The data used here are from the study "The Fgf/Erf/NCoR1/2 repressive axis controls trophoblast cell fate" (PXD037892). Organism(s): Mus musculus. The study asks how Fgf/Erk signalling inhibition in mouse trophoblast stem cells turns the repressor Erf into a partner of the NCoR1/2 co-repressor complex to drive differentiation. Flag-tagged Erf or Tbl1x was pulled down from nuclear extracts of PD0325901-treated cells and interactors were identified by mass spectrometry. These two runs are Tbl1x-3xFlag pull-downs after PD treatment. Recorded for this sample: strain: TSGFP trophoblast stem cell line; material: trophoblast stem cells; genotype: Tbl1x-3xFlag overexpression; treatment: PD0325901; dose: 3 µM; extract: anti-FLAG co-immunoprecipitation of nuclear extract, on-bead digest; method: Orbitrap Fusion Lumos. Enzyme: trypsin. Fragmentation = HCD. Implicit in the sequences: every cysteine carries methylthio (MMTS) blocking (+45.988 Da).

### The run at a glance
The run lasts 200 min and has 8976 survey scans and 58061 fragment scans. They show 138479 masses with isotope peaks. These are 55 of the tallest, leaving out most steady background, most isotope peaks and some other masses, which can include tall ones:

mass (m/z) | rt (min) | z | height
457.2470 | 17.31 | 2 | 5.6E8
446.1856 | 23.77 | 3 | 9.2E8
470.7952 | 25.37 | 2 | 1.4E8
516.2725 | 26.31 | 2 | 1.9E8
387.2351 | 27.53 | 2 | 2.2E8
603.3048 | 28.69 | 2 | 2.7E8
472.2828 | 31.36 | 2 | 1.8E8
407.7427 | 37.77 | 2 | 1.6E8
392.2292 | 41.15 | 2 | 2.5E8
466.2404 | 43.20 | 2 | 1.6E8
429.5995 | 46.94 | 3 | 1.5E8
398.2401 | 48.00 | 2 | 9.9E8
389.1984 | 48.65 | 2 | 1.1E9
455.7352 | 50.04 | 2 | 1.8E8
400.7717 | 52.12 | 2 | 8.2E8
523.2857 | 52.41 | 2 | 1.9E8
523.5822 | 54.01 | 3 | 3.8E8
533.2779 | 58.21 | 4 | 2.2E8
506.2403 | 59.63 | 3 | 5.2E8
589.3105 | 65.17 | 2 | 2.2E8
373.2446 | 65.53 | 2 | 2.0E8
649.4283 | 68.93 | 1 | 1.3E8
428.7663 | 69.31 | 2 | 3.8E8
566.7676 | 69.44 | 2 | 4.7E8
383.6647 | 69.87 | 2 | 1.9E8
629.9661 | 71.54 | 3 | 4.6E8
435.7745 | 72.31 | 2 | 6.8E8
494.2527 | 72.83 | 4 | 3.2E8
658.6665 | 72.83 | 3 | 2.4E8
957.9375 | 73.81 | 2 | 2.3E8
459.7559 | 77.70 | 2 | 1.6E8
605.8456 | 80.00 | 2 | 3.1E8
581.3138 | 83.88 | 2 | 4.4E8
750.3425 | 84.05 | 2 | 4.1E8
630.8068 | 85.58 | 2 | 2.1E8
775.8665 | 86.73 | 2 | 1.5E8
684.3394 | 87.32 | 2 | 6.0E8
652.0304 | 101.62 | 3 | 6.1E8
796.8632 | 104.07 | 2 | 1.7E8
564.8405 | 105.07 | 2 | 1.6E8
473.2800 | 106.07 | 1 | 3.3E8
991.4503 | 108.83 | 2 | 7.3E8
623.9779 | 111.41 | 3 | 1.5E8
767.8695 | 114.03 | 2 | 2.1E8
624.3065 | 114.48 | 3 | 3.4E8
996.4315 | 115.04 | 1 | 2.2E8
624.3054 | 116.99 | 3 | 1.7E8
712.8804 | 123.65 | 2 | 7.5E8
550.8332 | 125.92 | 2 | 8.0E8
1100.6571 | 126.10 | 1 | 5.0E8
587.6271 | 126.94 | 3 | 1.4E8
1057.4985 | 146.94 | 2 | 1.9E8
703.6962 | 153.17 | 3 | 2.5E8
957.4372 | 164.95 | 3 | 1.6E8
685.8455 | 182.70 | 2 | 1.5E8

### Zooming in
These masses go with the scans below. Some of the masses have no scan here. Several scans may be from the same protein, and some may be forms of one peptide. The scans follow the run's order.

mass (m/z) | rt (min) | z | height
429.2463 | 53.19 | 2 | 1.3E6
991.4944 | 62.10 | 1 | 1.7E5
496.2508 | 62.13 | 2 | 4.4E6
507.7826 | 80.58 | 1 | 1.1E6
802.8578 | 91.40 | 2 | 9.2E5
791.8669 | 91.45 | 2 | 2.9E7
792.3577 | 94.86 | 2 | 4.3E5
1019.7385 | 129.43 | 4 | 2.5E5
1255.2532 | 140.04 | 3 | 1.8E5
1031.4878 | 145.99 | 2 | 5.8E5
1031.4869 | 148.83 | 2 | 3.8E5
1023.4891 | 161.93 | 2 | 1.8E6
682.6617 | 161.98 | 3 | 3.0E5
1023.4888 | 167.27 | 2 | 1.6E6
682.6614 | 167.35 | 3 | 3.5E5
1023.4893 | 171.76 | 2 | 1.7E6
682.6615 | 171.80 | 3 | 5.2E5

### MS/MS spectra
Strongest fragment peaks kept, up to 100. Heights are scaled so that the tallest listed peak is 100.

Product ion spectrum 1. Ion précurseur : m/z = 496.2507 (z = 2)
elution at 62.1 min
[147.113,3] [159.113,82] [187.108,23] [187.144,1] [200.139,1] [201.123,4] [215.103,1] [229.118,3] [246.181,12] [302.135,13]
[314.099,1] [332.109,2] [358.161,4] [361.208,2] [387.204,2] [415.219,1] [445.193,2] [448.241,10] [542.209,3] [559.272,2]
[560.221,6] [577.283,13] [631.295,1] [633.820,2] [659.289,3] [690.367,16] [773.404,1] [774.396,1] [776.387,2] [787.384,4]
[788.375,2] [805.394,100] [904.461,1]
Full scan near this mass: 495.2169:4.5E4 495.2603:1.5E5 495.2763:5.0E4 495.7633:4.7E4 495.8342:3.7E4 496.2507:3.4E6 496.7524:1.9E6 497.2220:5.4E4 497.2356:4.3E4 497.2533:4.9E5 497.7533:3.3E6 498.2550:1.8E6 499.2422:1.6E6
Putative IDs:
  SVDLESDVK 99%
Protein: a variant or close relative of DNA topoisomerase 2-alpha (Top2a, Q01320)
Assigned peaks:
y7: 805.394
a2: 159.113
b2: 187.108
y6: 690.367
y5: 577.283
b3: 302.135
y2: 246.181
y4: 448.241
DL-CO internal: 201.123
y7-H2O: 787.384
DLE internal: 358.161
y1: 147.113
DL internal: 229.118
ESD internal: 332.109
y3: 361.208
y7-NH3: 788.375
y5-H2O: 559.272
DLES internal: 445.193
VD internal: 215.103
ESD-H2O internal: 314.099
y8: 904.461
b6: 631.295
b4: 415.219

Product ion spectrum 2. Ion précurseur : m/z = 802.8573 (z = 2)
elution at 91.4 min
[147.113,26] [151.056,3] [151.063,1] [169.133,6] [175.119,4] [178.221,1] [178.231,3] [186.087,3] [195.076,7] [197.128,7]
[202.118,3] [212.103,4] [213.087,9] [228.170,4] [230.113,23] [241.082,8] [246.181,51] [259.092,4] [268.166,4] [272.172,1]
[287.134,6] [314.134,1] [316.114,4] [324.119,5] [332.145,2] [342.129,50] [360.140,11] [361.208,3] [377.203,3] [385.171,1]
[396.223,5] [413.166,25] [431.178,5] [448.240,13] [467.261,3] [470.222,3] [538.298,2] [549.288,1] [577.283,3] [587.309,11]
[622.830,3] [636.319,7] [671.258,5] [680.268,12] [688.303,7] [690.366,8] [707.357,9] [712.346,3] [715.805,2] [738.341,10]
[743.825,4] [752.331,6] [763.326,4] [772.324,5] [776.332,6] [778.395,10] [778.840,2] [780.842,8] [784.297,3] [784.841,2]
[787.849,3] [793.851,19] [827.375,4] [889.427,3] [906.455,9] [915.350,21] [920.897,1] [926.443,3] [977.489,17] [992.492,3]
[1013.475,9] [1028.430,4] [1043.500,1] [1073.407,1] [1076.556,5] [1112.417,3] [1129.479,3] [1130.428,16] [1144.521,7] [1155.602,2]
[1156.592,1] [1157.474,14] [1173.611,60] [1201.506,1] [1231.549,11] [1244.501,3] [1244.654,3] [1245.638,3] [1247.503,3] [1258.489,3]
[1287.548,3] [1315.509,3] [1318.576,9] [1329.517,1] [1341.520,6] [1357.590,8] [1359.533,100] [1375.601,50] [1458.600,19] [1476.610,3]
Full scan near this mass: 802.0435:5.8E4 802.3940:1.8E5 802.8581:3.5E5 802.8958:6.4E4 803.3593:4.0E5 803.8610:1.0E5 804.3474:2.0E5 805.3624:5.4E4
Relative to scan 1, this peptide measures about 613.21 Da heavier. Shared peaks include that scan's y1, y2, y3, y4, y5 and y6. Shifted by that mass: that scan's b3 to 915.350 (b9 here), b4 to 1028.430 (b10 here), b6 to 1244.501 (b12 here).
Putative IDs:
  TQGSSMSVDLESDVK and a sodium ion in place of a proton (+21.982 Da), position not fixed by the fragments 90%
Protein: a variant or close relative of DNA topoisomerase 2-alpha (Top2a, Q01320)
Assigned peaks:
b13: 1359.533
y2: 246.181
y13: 1375.601
y1: 147.113
b2: 230.113
b9: 915.350
prec-H2O++: 793.851
b14: 1458.600
b11: 1157.474
y4: 448.240
y11: 1231.549
y12: 1318.576
b2-NH3: 213.087
y9: 1013.475
y6: 690.366
y13-H2O: 1357.590
y13++: 688.303
y10: 1144.521
y14++: 752.331
b3: 287.134
b13-H2O: 1341.520
ESDV internal: 431.178
y14-NH3++: 743.825
y2-H2O: 228.170
b10: 1028.430
b2-H2O: 212.103
y7: 827.375
b12: 1244.501
a11: 1129.479
y3: 361.208
y8: 926.443
y5: 577.283
QG internal: 186.087
a2: 202.118

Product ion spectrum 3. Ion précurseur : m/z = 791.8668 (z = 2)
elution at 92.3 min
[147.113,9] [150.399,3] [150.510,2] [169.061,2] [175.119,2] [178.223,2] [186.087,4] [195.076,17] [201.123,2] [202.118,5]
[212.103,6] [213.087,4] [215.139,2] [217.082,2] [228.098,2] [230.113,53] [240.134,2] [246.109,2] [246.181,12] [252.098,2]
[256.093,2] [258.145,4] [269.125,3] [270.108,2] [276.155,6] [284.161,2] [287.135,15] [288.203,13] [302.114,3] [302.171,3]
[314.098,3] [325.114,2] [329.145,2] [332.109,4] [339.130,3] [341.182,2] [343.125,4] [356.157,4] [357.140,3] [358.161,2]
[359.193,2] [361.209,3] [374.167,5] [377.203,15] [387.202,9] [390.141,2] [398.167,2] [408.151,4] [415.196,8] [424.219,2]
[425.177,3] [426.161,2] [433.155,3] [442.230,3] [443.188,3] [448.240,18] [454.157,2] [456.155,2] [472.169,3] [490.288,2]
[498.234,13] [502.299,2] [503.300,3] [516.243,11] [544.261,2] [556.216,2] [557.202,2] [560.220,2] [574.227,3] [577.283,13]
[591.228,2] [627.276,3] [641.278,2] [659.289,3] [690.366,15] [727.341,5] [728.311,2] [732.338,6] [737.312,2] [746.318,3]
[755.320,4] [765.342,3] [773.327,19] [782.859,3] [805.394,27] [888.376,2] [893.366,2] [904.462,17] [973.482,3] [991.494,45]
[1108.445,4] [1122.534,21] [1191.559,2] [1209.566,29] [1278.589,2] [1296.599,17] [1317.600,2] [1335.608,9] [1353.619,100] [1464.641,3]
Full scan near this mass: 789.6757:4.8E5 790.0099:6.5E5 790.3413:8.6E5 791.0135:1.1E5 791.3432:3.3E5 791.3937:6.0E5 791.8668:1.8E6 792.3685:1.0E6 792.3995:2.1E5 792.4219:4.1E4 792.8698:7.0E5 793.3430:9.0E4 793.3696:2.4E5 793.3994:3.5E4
Relative to scan 2, this peptide measures about 21.98 Da lighter. The peaks in common include that scan's b2, b3, y1, y2, y3, y4, y5 and y6. Moved by the same mass: scan 2's b9 to 893.366, y7 to 805.394, y8 to 904.462, y9 to 991.494, y10 to 1122.534.
Putative IDs:
  TQGSSMSVDLESDVK 99%
Protein: a variant or close relative of DNA topoisomerase 2-alpha (Top2a, Q01320)
Assigned peaks:
y13: 1353.619
b2: 230.113
y9: 991.494
y11: 1209.566
y7: 805.394
y10: 1122.534
y4: 448.240
y12: 1296.599
y8: 904.462
b3: 287.135
y6: 690.366
y5: 577.283
y2: 246.181
y13-H2O: 1335.608
y1: 147.113
y14-H2O++: 732.338
b2-H2O: 212.103
a2: 202.118
b4: 374.167
QG internal: 186.087
ESD internal: 332.109
b2-NH3: 213.087
b4-H2O: 356.157
y3: 361.209
y9-H2O: 973.482
prec-H2O++: 782.859
b5-H2O: 443.188
y14-NH3: 1464.641
b3-H2O: 269.125
b4-NH3: 357.140
b6-H2O: 574.227
ESD-H2O internal: 314.098
y11-H2O: 1191.559
b3-NH3: 270.108
DLE internal: 358.161
b9: 893.366
ES internal: 217.082
y12-H2O: 1278.589

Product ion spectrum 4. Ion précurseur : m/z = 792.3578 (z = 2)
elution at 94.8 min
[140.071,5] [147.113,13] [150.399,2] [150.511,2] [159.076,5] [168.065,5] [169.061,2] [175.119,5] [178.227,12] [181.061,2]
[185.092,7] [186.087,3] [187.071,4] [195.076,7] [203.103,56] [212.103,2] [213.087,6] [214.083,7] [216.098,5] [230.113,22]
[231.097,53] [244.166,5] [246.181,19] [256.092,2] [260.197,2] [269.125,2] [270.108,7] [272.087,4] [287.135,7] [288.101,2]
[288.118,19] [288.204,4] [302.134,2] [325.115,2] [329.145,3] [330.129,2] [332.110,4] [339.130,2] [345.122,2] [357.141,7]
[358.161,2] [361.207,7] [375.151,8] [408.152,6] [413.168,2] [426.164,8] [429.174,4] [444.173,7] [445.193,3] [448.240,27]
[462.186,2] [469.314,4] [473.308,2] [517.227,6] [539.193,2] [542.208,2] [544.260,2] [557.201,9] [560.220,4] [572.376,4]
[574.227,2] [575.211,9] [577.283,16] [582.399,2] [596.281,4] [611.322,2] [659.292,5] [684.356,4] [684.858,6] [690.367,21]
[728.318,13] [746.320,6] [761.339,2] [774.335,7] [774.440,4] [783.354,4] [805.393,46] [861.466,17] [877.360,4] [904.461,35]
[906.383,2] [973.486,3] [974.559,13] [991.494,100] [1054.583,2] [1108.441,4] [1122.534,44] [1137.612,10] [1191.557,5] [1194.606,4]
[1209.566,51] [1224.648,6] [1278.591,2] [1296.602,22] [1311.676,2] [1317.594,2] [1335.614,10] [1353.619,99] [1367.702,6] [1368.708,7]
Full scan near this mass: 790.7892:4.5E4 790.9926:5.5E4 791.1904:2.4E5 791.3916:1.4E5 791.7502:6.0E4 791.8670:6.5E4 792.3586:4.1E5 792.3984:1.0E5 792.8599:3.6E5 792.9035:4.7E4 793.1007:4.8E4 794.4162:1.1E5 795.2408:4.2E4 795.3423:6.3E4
Compared with scan 3, the neutral mass is about 0.98 Da heavier. The peaks in common include scan 3's y6, y7, y8, y9, y10, y11, y12 and y13. Shifted by that mass: that scan's b2 to 231.097, b3 to 288.118, b4 to 375.151.
Putative IDs:
  TQ[+0.9840]GSSMSVDLESDVK 95%
Protein: a variant or close relative of DNA topoisomerase 2-alpha (Top2a, Q01320)
Assigned peaks:
y9: 991.494
y13: 1353.619
a2: 203.103
b2: 231.097
y11: 1209.566
y7: 805.393
y10: 1122.534
y8: 904.461
y4: 448.240
y12: 1296.602
y6: 690.367
y2: 246.181
b3: 288.118
y5: 577.283
y1: 147.113
y13-H2O: 1335.614
b6-H2O: 575.211
b4: 375.151
b4-H2O: 357.141
b3-H2O: 270.108
b5-H2O: 444.173
y3: 361.207
b2-H2O: 213.087
Q[+0.9840]G-CO internal: 159.076
y11-H2O: 1191.557
prec-H2O++: 783.354
ESD internal: 332.110
y11-H2O++: 596.281
Q[+0.9840]G internal: 187.071
DLES internal: 445.193
y9-H2O: 973.486
SVD internal: 302.134
DLE internal: 358.161
y12-H2O: 1278.591
b5: 462.186

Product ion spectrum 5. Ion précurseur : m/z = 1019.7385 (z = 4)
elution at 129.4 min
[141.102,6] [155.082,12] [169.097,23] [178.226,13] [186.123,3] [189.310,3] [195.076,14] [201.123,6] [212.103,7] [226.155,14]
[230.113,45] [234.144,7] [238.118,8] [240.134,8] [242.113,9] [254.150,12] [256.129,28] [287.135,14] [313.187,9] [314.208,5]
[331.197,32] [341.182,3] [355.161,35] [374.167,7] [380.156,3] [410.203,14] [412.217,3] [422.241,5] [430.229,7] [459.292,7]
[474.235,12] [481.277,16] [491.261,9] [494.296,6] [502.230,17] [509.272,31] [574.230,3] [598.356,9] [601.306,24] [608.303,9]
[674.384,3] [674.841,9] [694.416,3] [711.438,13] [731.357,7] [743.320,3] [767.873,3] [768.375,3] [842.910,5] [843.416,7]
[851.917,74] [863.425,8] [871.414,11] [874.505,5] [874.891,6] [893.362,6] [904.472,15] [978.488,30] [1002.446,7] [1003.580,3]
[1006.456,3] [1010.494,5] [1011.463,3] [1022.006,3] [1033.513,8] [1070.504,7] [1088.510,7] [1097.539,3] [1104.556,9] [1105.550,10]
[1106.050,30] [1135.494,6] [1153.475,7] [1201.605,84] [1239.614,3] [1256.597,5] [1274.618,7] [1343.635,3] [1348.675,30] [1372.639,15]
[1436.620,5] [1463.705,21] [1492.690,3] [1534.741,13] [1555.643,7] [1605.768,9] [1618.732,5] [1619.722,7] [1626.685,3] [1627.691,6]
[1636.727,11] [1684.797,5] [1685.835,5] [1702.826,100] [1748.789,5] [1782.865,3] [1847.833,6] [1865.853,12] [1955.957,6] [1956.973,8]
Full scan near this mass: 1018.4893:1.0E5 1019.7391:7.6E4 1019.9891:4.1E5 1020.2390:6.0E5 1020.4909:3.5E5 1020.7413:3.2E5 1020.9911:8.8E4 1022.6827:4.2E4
Compared with scan 3, the neutral mass is about 2493.21 Da heavier. The peaks in common include that scan's b2, b3, b4 and b9.
Putative IDs:
  TQGSSMSVDLESDVKDSVPASPGVPAADFPAETEQSKPSK 99%
Protein: a variant or close relative of DNA topoisomerase 2-alpha (Top2a, Q01320)
Assigned peaks:
y16: 1702.826
y11: 1201.605
y16++: 851.917
b2: 230.113
PAAD internal: 355.161
y3: 331.197
PASPGV internal: 509.272
y19++: 978.488
y22++: 1106.050
y12: 1348.675
PAS internal: 256.129
y11++: 601.306
PA internal: 169.097
y13: 1463.705
PAADF internal: 502.230
y8: 904.472
PASPG internal: 410.203
KP internal: 226.155
b3: 287.135
y14: 1534.741
b18: 1865.853
PGV internal: 254.150
PG internal: 155.082
y10 M+1: 1105.550
y3-H2O: 313.187
SPG internal: 242.113
y12++: 674.841
y10: 1104.556
y15: 1605.768
PAA internal: 240.134
PAS-H2O internal: 238.118
y9: 1033.513
y19 M+1: 1956.973
SDVK internal: 430.229
b2-H2O: 212.103
b4: 374.167
y16-H2O++ M+1: 843.416
y4: 459.292
y2: 234.144
PA-CO internal: 141.102
b17-H2O++: 874.891
b9: 893.362
b18-H2O: 1847.833
b11: 1135.494
y19: 1955.957
b14: 1436.620
PGVPA internal: 422.241
y16-H2O++: 842.910
y22-NH3++: 1097.539
y20++: 1022.006
b6-H2O: 574.230
y14++ M+1: 768.375
y14++: 767.873
y6: 674.384
SPGV internal: 341.182
b10: 1006.456

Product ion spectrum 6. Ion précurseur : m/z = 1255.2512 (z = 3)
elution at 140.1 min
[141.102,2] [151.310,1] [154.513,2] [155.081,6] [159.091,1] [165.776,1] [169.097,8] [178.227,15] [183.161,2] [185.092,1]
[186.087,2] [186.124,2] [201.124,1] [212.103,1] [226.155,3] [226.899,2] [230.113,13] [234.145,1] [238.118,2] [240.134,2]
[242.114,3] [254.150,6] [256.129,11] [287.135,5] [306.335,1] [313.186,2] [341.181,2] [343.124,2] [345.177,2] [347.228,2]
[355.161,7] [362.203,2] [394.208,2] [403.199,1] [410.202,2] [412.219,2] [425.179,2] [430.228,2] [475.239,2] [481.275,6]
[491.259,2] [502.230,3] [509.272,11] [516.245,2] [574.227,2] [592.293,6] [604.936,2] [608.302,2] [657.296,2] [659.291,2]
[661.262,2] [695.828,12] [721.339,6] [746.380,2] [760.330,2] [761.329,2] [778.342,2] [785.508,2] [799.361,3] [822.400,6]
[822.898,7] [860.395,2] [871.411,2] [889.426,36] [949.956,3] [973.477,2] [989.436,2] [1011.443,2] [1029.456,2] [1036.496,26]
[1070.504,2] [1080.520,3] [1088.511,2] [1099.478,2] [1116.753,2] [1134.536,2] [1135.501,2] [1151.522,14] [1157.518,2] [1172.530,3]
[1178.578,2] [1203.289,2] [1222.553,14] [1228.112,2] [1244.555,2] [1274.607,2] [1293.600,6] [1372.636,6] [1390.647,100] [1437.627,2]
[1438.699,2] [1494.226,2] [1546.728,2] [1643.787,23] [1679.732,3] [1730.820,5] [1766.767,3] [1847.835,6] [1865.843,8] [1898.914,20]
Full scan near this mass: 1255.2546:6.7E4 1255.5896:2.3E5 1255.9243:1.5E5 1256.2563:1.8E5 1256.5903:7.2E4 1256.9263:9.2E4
Compared with scan 5, the neutral mass is about 312.19 Da lighter. Recurring here: that scan's b2, b3, b11, b18 and y2. Moved by the same mass: scan 5's y8 to 592.293 (y5 here), y11 to 889.426 (y8 here), y12 to 1036.496 (y9 here), y13 to 1151.522 (y10 here), y14 to 1222.553 (y11 here).
Putative IDs:
  TQGSSMSVDLESDVKDSVPASPGVPAADFPAETEQSK 99%
Protein: a variant or close relative of DNA topoisomerase 2-alpha (Top2a, Q01320)
Assigned peaks:
y13: 1390.647
y8: 889.426
y9: 1036.496
y16: 1643.787
y19: 1898.914
y11: 1222.553
y10: 1151.522
b2: 230.113
y13++: 695.828
PASPGV internal: 509.272
PAS internal: 256.129
PA internal: 169.097
b18: 1865.843
y16++ M+1: 822.898
PAAD internal: 355.161
y5: 592.293
y13-H2O: 1372.636
y6: 721.339
y12: 1293.600
PGV internal: 254.150
b18-H2O: 1847.835
PG internal: 155.081
y16++: 822.400
y17: 1730.820
b3: 287.135
PAADF internal: 502.230
SPG internal: 242.114
b17: 1766.767
b16: 1679.732
y19++: 949.956
b11: 1135.501
PASPG internal: 410.202
y15: 1546.728
SDVK internal: 430.228
b6-H2O: 574.227
y8-H2O: 871.411
y3-NH3: 345.177
PAS-H2O internal: 238.118
PAA internal: 240.134
SPGV internal: 341.181
b8-H2O: 760.330
b8: 778.342
y3: 362.203
PA-CO internal: 141.102
b10-NH3: 989.436
QG internal: 186.087
b7-H2O: 661.262
y2: 234.145
SP internal: 185.092
b2-H2O: 212.103

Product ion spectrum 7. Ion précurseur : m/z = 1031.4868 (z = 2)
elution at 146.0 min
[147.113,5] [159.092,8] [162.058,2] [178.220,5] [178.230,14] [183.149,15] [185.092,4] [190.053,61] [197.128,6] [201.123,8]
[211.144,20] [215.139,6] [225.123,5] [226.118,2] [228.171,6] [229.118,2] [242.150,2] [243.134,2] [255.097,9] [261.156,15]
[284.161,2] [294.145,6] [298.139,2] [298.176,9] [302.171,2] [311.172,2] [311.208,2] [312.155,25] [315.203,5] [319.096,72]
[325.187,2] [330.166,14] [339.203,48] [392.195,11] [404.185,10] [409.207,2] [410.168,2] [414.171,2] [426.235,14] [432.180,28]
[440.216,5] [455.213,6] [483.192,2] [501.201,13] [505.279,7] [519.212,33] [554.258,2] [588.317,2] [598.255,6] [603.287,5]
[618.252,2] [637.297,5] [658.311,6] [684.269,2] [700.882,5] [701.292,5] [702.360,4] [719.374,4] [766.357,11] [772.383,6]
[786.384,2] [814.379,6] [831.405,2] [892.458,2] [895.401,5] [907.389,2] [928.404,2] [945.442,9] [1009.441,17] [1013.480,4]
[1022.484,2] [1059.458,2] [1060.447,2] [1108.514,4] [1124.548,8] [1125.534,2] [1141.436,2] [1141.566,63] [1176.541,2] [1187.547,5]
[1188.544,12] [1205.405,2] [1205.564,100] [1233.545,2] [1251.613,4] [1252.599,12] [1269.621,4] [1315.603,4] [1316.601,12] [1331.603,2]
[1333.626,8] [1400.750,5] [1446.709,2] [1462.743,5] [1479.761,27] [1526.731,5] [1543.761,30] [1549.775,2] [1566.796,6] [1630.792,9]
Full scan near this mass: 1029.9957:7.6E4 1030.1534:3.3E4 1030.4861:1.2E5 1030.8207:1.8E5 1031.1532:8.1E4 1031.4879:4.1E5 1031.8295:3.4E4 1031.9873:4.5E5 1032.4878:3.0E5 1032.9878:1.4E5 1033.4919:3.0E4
Putative IDs:
  [+42.0106]-M[+15.9949]ELSPLQPVNENM[+15.9949]LMNK 99%
Protein: DNA topoisomerase 2-alpha (Top2a, Q01320)
Assigned peaks:
y10: 1205.564
b2: 319.096
y10-CH4SO: 1141.566
b1: 190.053
PLQ internal: 339.203
b4: 519.212
y13: 1543.761
b3: 432.180
y13-CH4SO: 1479.761
ELS-H2O internal: 312.155
PL internal: 211.144
y8: 1009.441
PL-CO internal: 183.149
y2: 261.156
ELS internal: 330.166
SPLQ internal: 426.235
b4-H2O: 501.201
y11-NH3: 1316.601
y10-NH3: 1188.544
y6: 766.357
y3: 392.195
a3: 404.185
y8-CH4SO: 945.442
b2-CH4SO: 255.097
y14: 1630.792
LSP internal: 298.176
LS internal: 201.123
y11: 1333.626
y4: 505.279
y13++: 772.383
y11-H2O++: 658.311
b4-CH4SO: 455.213
b5-H2O: 598.255
EL-CO internal: 215.139
y14-CH4SO: 1566.796
PV internal: 197.128
y1: 147.113
y7: 895.401
y13-NH3: 1526.731
PVNENM[+15.9949] internal: 701.292
y10-H2O: 1187.547
y10++: 603.287
PVNE internal: 440.216
EL-H2O internal: 225.123
y9: 1108.514
y11-CH4SO: 1269.621
y6-CH4SO: 702.360
SP internal: 185.092
y11-H2O: 1315.603
y7-CH4SO: 831.405
PVNEN internal: 554.258
y12: 1446.709
EL internal: 243.134
prec-H2O++: 1022.484
LQ internal: 242.150
PVN internal: 311.172
y5-CH4SO: 588.317
a1: 162.058
b3-H2O: 414.171
QPV internal: 325.187
QP internal: 226.118

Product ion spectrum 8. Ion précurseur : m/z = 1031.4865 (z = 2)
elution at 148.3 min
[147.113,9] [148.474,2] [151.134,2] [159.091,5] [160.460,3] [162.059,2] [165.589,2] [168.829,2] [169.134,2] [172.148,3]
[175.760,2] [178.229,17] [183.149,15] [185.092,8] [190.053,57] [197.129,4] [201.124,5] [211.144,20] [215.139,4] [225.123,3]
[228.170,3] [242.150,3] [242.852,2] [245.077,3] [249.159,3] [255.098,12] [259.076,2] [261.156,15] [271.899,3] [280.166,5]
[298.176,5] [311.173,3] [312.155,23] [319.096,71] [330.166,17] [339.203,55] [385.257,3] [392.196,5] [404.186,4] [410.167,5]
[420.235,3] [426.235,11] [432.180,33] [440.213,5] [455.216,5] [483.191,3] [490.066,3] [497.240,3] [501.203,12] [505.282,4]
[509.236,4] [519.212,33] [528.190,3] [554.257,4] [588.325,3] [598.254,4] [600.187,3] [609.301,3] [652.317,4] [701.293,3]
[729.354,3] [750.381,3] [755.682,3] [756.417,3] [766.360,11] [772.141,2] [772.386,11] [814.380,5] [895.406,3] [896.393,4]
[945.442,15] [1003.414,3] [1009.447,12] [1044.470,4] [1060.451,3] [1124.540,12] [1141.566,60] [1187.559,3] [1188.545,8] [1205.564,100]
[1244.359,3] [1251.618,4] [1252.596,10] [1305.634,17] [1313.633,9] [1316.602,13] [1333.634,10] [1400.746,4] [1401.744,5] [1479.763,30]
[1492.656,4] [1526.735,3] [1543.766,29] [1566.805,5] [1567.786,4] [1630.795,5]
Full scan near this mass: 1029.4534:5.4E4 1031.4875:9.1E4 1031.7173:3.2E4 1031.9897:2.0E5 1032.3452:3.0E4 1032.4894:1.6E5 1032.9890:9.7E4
The same precursor as scan 7, but 2 min later. The peaks in common include scan 7's y6, y7, y8, y10, y11, y13, y13++ and y14.
Putative IDs:
  [+42.0106]-M[+15.9949]ELSPLQPVNENM[+15.9949]LMNK 99%
Protein: DNA topoisomerase 2-alpha (Top2a, Q01320)
Assigned peaks:
y10: 1205.564
b2: 319.096
y10-CH4SO: 1141.566
b1: 190.053
PLQ internal: 339.203
b4: 519.212
b3: 432.180
y13-CH4SO: 1479.763
y13: 1543.766
ELS-H2O internal: 312.155
PL internal: 211.144
ELS internal: 330.166
y2: 261.156
PL-CO internal: 183.149
y8-CH4SO: 945.442
y11-NH3: 1316.602
y8: 1009.447
b4-H2O: 501.203
b2-CH4SO: 255.098
SPLQ internal: 426.235
y6: 766.360
y13++: 772.386
y11: 1333.634
y1: 147.113
y10-NH3: 1188.545
SP internal: 185.092
y14: 1630.795
y3: 392.196
b4-CH4SO: 455.216
LSP internal: 298.176
y14-CH4SO: 1566.805
LSP-H2O internal: 280.166
LS internal: 201.124
PVNE internal: 440.213
y4: 505.282
b5-H2O: 598.254
a3: 404.186
PVNEN internal: 554.257
y5: 652.317
PV internal: 197.129
PVN internal: 311.173
y10-H2O: 1187.559
LQ internal: 242.150
y13-NH3: 1526.735
PVNENM[+15.9949] internal: 701.293
b6: 729.354
y7: 895.406
a1: 162.059
PV-CO internal: 169.134

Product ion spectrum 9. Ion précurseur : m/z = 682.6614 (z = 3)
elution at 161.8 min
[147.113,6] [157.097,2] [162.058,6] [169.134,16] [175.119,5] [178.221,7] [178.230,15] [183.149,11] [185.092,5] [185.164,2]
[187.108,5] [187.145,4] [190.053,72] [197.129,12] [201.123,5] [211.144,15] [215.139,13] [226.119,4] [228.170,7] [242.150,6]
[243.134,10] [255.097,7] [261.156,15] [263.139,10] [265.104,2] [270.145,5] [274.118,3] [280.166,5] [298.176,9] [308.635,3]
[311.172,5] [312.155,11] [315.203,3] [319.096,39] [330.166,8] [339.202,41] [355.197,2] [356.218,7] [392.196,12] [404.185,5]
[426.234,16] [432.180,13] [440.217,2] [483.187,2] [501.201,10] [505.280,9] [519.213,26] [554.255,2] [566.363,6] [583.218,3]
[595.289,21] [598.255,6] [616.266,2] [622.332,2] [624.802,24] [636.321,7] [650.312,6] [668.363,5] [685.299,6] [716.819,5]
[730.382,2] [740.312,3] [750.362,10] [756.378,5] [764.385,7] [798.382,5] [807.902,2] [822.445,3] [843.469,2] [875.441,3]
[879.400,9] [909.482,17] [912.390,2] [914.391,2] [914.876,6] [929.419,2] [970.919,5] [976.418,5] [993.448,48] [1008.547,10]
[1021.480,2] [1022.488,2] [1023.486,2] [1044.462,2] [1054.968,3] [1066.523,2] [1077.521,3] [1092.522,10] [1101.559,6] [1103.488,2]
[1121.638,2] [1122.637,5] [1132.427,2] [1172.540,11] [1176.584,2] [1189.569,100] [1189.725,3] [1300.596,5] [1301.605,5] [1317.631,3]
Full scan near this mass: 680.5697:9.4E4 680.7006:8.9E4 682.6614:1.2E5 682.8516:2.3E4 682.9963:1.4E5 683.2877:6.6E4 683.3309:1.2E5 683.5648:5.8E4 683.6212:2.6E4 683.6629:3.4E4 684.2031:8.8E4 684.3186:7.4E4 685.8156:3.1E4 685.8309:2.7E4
Compared with scan 8, the neutral mass is about 16.00 Da lighter. Recurring here: that scan's b1, b2, b3, b4, y1, y2, y3 and y4. Moved by the same mass: scan 8's y5 to 636.321, y6 to 750.362, y7 to 879.400, y8 to 993.448, y10 to 1189.569.
Putative IDs:
  [+42.0106]-M[+15.9949]ELSPLQPVNENMLMNK 99%
Protein: DNA topoisomerase 2-alpha (Top2a, Q01320)
Assigned peaks:
y10: 1189.569
b1: 190.053
y8: 993.448
PLQ internal: 339.202
b2: 319.096
b4: 519.213
y10++: 595.289
PV-CO internal: 169.134
SPLQ internal: 426.234
y2: 261.156
PL internal: 211.144
b3: 432.180
EL-CO internal: 215.139
y3: 392.196
PV internal: 197.129
y10-NH3: 1172.540
PL-CO internal: 183.149
ELS-H2O internal: 312.155
b4-H2O: 501.201
EL internal: 243.134
y9: 1092.522
y6: 750.362
LSP internal: 298.176
y4: 505.280
y7: 879.400
ELS internal: 330.166
y5: 636.321
y13++: 764.385
b2-CH4SO: 255.097
b5-H2O: 598.255
a1: 162.058
LQ internal: 242.150
y1: 147.113
PVNENM internal: 685.299
y11-H2O++: 650.312
y8-NH3: 976.418
y11-NH3 M+1: 1301.605
LSP-H2O internal: 280.166
LS internal: 201.123
SP internal: 185.092
a3: 404.185
PVN internal: 311.172
y11-NH3: 1300.596
QP internal: 226.119
y11: 1317.631
b5: 616.266
PVNEN internal: 554.255
SP-CO internal: 157.097
prec++: 1023.486
PVNE internal: 440.217
y14++: 807.902

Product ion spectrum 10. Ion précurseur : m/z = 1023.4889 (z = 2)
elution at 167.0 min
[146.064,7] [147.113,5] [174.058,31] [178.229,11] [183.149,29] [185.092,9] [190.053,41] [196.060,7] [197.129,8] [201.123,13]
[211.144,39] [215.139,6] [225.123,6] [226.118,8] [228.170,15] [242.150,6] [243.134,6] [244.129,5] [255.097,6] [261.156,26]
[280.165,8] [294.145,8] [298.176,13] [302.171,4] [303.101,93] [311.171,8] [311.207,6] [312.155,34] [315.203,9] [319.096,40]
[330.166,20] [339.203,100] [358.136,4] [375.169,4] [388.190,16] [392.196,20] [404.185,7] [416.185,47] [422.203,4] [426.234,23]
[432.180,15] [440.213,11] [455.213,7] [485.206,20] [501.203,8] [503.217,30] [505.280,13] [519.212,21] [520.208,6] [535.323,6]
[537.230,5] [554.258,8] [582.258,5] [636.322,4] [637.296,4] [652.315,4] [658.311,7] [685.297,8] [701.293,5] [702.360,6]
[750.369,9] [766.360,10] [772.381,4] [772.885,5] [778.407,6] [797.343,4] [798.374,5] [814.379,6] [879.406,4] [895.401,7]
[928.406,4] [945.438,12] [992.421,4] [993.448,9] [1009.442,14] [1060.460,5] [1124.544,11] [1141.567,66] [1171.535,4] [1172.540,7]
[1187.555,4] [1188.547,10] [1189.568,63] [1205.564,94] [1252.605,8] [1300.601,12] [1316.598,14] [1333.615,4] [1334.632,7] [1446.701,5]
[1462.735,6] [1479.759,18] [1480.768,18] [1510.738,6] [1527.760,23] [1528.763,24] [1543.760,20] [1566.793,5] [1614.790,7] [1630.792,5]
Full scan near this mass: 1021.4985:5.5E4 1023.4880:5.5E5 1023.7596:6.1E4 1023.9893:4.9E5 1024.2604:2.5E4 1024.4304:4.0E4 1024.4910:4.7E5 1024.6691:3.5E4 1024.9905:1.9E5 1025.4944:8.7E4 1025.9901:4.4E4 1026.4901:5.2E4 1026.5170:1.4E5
The same neutral mass as scan 9, at another charge, but 5 min later. A modification may sit on another residue here, which would move the fragments between the two sites. The peaks in common include scan 9's y1, y2, y3 and y4.
Putative IDs:
  [+42.0106]-MELSPLQPVNENM[+15.9949]LMNK 99%
Protein: DNA topoisomerase 2-alpha (Top2a, Q01320)
Assigned peaks:
PLQ internal: 339.203
y10: 1205.564
b2: 303.101
y10-CH4SO: 1141.567
b3: 416.185
ELS-H2O internal: 312.155
b1: 174.058
b4: 503.217
y2: 261.156
SPLQ internal: 426.234
y3: 392.196
y13: 1543.760
ELS internal: 330.166
b4-H2O: 485.206
y13-CH4SO M+1: 1480.768
y13-CH4SO: 1479.759
a3: 388.190
y11-NH3: 1316.598
y8: 1009.442
LSP internal: 298.176
y4: 505.280
PVNE internal: 440.213
y10-NH3: 1188.547
y6: 766.360
PVNEN internal: 554.258
PVN internal: 311.171
LSP-H2O internal: 280.165
y7: 895.401
y11-H2O++: 658.311
a1: 146.064
y6-CH4SO: 702.360
PLQPV internal: 535.323
y1: 147.113
PVNENM[+15.9949] internal: 701.293
y2-NH3: 244.129
y14: 1630.792
y14-CH4SO: 1566.793
b5-H2O: 582.258
y13++ M+1: 772.885
y12: 1446.701
y13++: 772.381
y3-NH3: 375.169
y8-NH3: 992.421
y11: 1333.615
y5: 652.315
y10-H2O: 1187.555
NEN internal: 358.136

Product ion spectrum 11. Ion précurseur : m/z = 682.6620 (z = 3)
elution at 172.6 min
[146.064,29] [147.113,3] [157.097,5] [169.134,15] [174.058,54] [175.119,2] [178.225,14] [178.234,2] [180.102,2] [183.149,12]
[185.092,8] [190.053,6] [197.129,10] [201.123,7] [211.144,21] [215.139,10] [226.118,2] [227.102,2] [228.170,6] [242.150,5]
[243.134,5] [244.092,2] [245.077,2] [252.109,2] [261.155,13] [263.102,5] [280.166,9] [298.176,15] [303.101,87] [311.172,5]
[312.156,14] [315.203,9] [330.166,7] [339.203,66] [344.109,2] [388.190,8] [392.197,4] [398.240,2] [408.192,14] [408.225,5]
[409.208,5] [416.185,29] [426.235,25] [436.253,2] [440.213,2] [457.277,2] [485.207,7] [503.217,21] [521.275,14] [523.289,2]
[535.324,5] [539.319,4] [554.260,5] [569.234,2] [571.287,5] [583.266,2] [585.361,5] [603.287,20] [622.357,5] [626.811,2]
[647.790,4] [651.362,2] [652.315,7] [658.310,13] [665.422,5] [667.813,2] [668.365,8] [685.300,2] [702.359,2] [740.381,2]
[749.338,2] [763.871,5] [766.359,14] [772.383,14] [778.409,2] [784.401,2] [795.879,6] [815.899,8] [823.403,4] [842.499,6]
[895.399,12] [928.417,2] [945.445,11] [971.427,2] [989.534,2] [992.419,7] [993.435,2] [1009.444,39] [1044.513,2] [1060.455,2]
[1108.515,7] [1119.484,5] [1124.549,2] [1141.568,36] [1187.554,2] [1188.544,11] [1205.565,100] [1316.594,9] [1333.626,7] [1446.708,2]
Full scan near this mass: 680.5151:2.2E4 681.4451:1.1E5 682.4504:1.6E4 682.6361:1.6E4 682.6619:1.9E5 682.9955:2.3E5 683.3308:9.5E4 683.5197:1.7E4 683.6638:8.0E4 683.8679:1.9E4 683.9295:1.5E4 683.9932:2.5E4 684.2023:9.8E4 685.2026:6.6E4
The same neutral mass as scan 10, in a different charge state, but 6 min later. A modification may sit on another residue here, which would move the fragments between the two sites. Shared peaks include scan 10's y5, y6, y7, y8, y10, y11, y12 and y13++.
Putative IDs:
  [+42.0106]-MELSPLQPVNENMLM[+15.9949]NK 99%
Protein: DNA topoisomerase 2-alpha (Top2a, Q01320)
Assigned peaks:
y10: 1205.565
b2: 303.101
PLQ internal: 339.203
b1: 174.058
y8: 1009.444
y10-CH4SO: 1141.568
a1: 146.064
b3: 416.185
SPLQ internal: 426.235
PL internal: 211.144
b4: 503.217
y10++: 603.287
LSP internal: 298.176
PV-CO internal: 169.134
ELS-H2O internal: 312.156
y4: 521.275
y3: 408.192
y6: 766.359
y13++: 772.383
y11-H2O++: 658.310
y2: 261.155
PL-CO internal: 183.149
y7: 895.399
y10-NH3: 1188.544
y8-CH4SO: 945.445
PV internal: 197.129
EL-CO internal: 215.139
LSP-H2O internal: 280.166
y11-NH3: 1316.594
y14++: 815.899
a3: 388.190
SP internal: 185.092
LS internal: 201.123
y5: 652.315
y11: 1333.626
ELS internal: 330.166
y9: 1108.515
b4-H2O: 485.207
y8-NH3: 992.419
y13-NH3++: 763.871
LQ internal: 242.150
SP-CO internal: 157.097
PVN internal: 311.172
EL internal: 243.134
PVNEN internal: 554.260
y10-CH4SO++: 571.287
PLQPV internal: 535.324
b7-H2O: 823.403
y1: 147.113
y12: 1446.708
NE internal: 244.092
PVNE internal: 440.213
PLQP internal: 436.253
QP internal: 226.118
y13-CH4SO++: 740.381
PVNENM internal: 685.300
y9-CH4SO: 1044.513
y4-CH4SO: 457.277
y10-H2O: 1187.554
y6-NH3: 749.338
y6-CH4SO: 702.359

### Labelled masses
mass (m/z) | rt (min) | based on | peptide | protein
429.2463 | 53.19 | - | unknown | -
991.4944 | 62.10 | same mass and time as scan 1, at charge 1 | SVDLESDVK | a variant or close relative of Top2a
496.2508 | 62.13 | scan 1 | SVDLESDVK | a variant or close relative of Top2a
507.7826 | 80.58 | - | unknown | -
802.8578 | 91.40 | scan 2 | TQGSSMSVDLESDVK with a sodium ion in place of a proton (+21.982 Da) (unlocalised) | a variant or close relative of Top2a
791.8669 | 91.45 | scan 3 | TQGSSMSVDLESDVK | a variant or close relative of Top2a
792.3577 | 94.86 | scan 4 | TQ[+0.9840]GSSMSVDLESDVK | a variant or close relative of Top2a
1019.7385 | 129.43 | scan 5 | TQGSSMSVDLESDVKDSVPASPGVPAADFPAETEQSKPSK | a variant or close relative of Top2a
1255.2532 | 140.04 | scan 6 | TQGSSMSVDLESDVKDSVPASPGVPAADFPAETEQSK | a variant or close relative of Top2a
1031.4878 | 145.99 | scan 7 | [+42.0106]-M[+15.9949]ELSPLQPVNENM[+15.9949]LMNK | Top2a
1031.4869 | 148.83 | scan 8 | [+42.0106]-M[+15.9949]ELSPLQPVNENM[+15.9949]LMNK | Top2a
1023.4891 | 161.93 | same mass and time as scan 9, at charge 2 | [+42.0106]-M[+15.9949]ELSPLQPVNENMLMNK | Top2a
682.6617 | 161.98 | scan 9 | [+42.0106]-M[+15.9949]ELSPLQPVNENMLMNK | Top2a
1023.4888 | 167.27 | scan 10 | [+42.0106]-MELSPLQPVNENM[+15.9949]LMNK | Top2a
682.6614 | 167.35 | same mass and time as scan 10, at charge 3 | [+42.0106]-MELSPLQPVNENM[+15.9949]LMNK | Top2a
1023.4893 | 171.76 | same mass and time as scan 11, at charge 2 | [+42.0106]-MELSPLQPVNENMLM[+15.9949]NK | Top2a
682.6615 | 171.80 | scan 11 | [+42.0106]-MELSPLQPVNENMLM[+15.9949]NK | Top2a

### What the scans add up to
- Scans 1, 2, 3, 4, 5, 6, 7, 8, 9, 10 and 11: 5 peptides of DNA topoisomerase 2-alpha (Top2a, Q01320) or of its close relatives.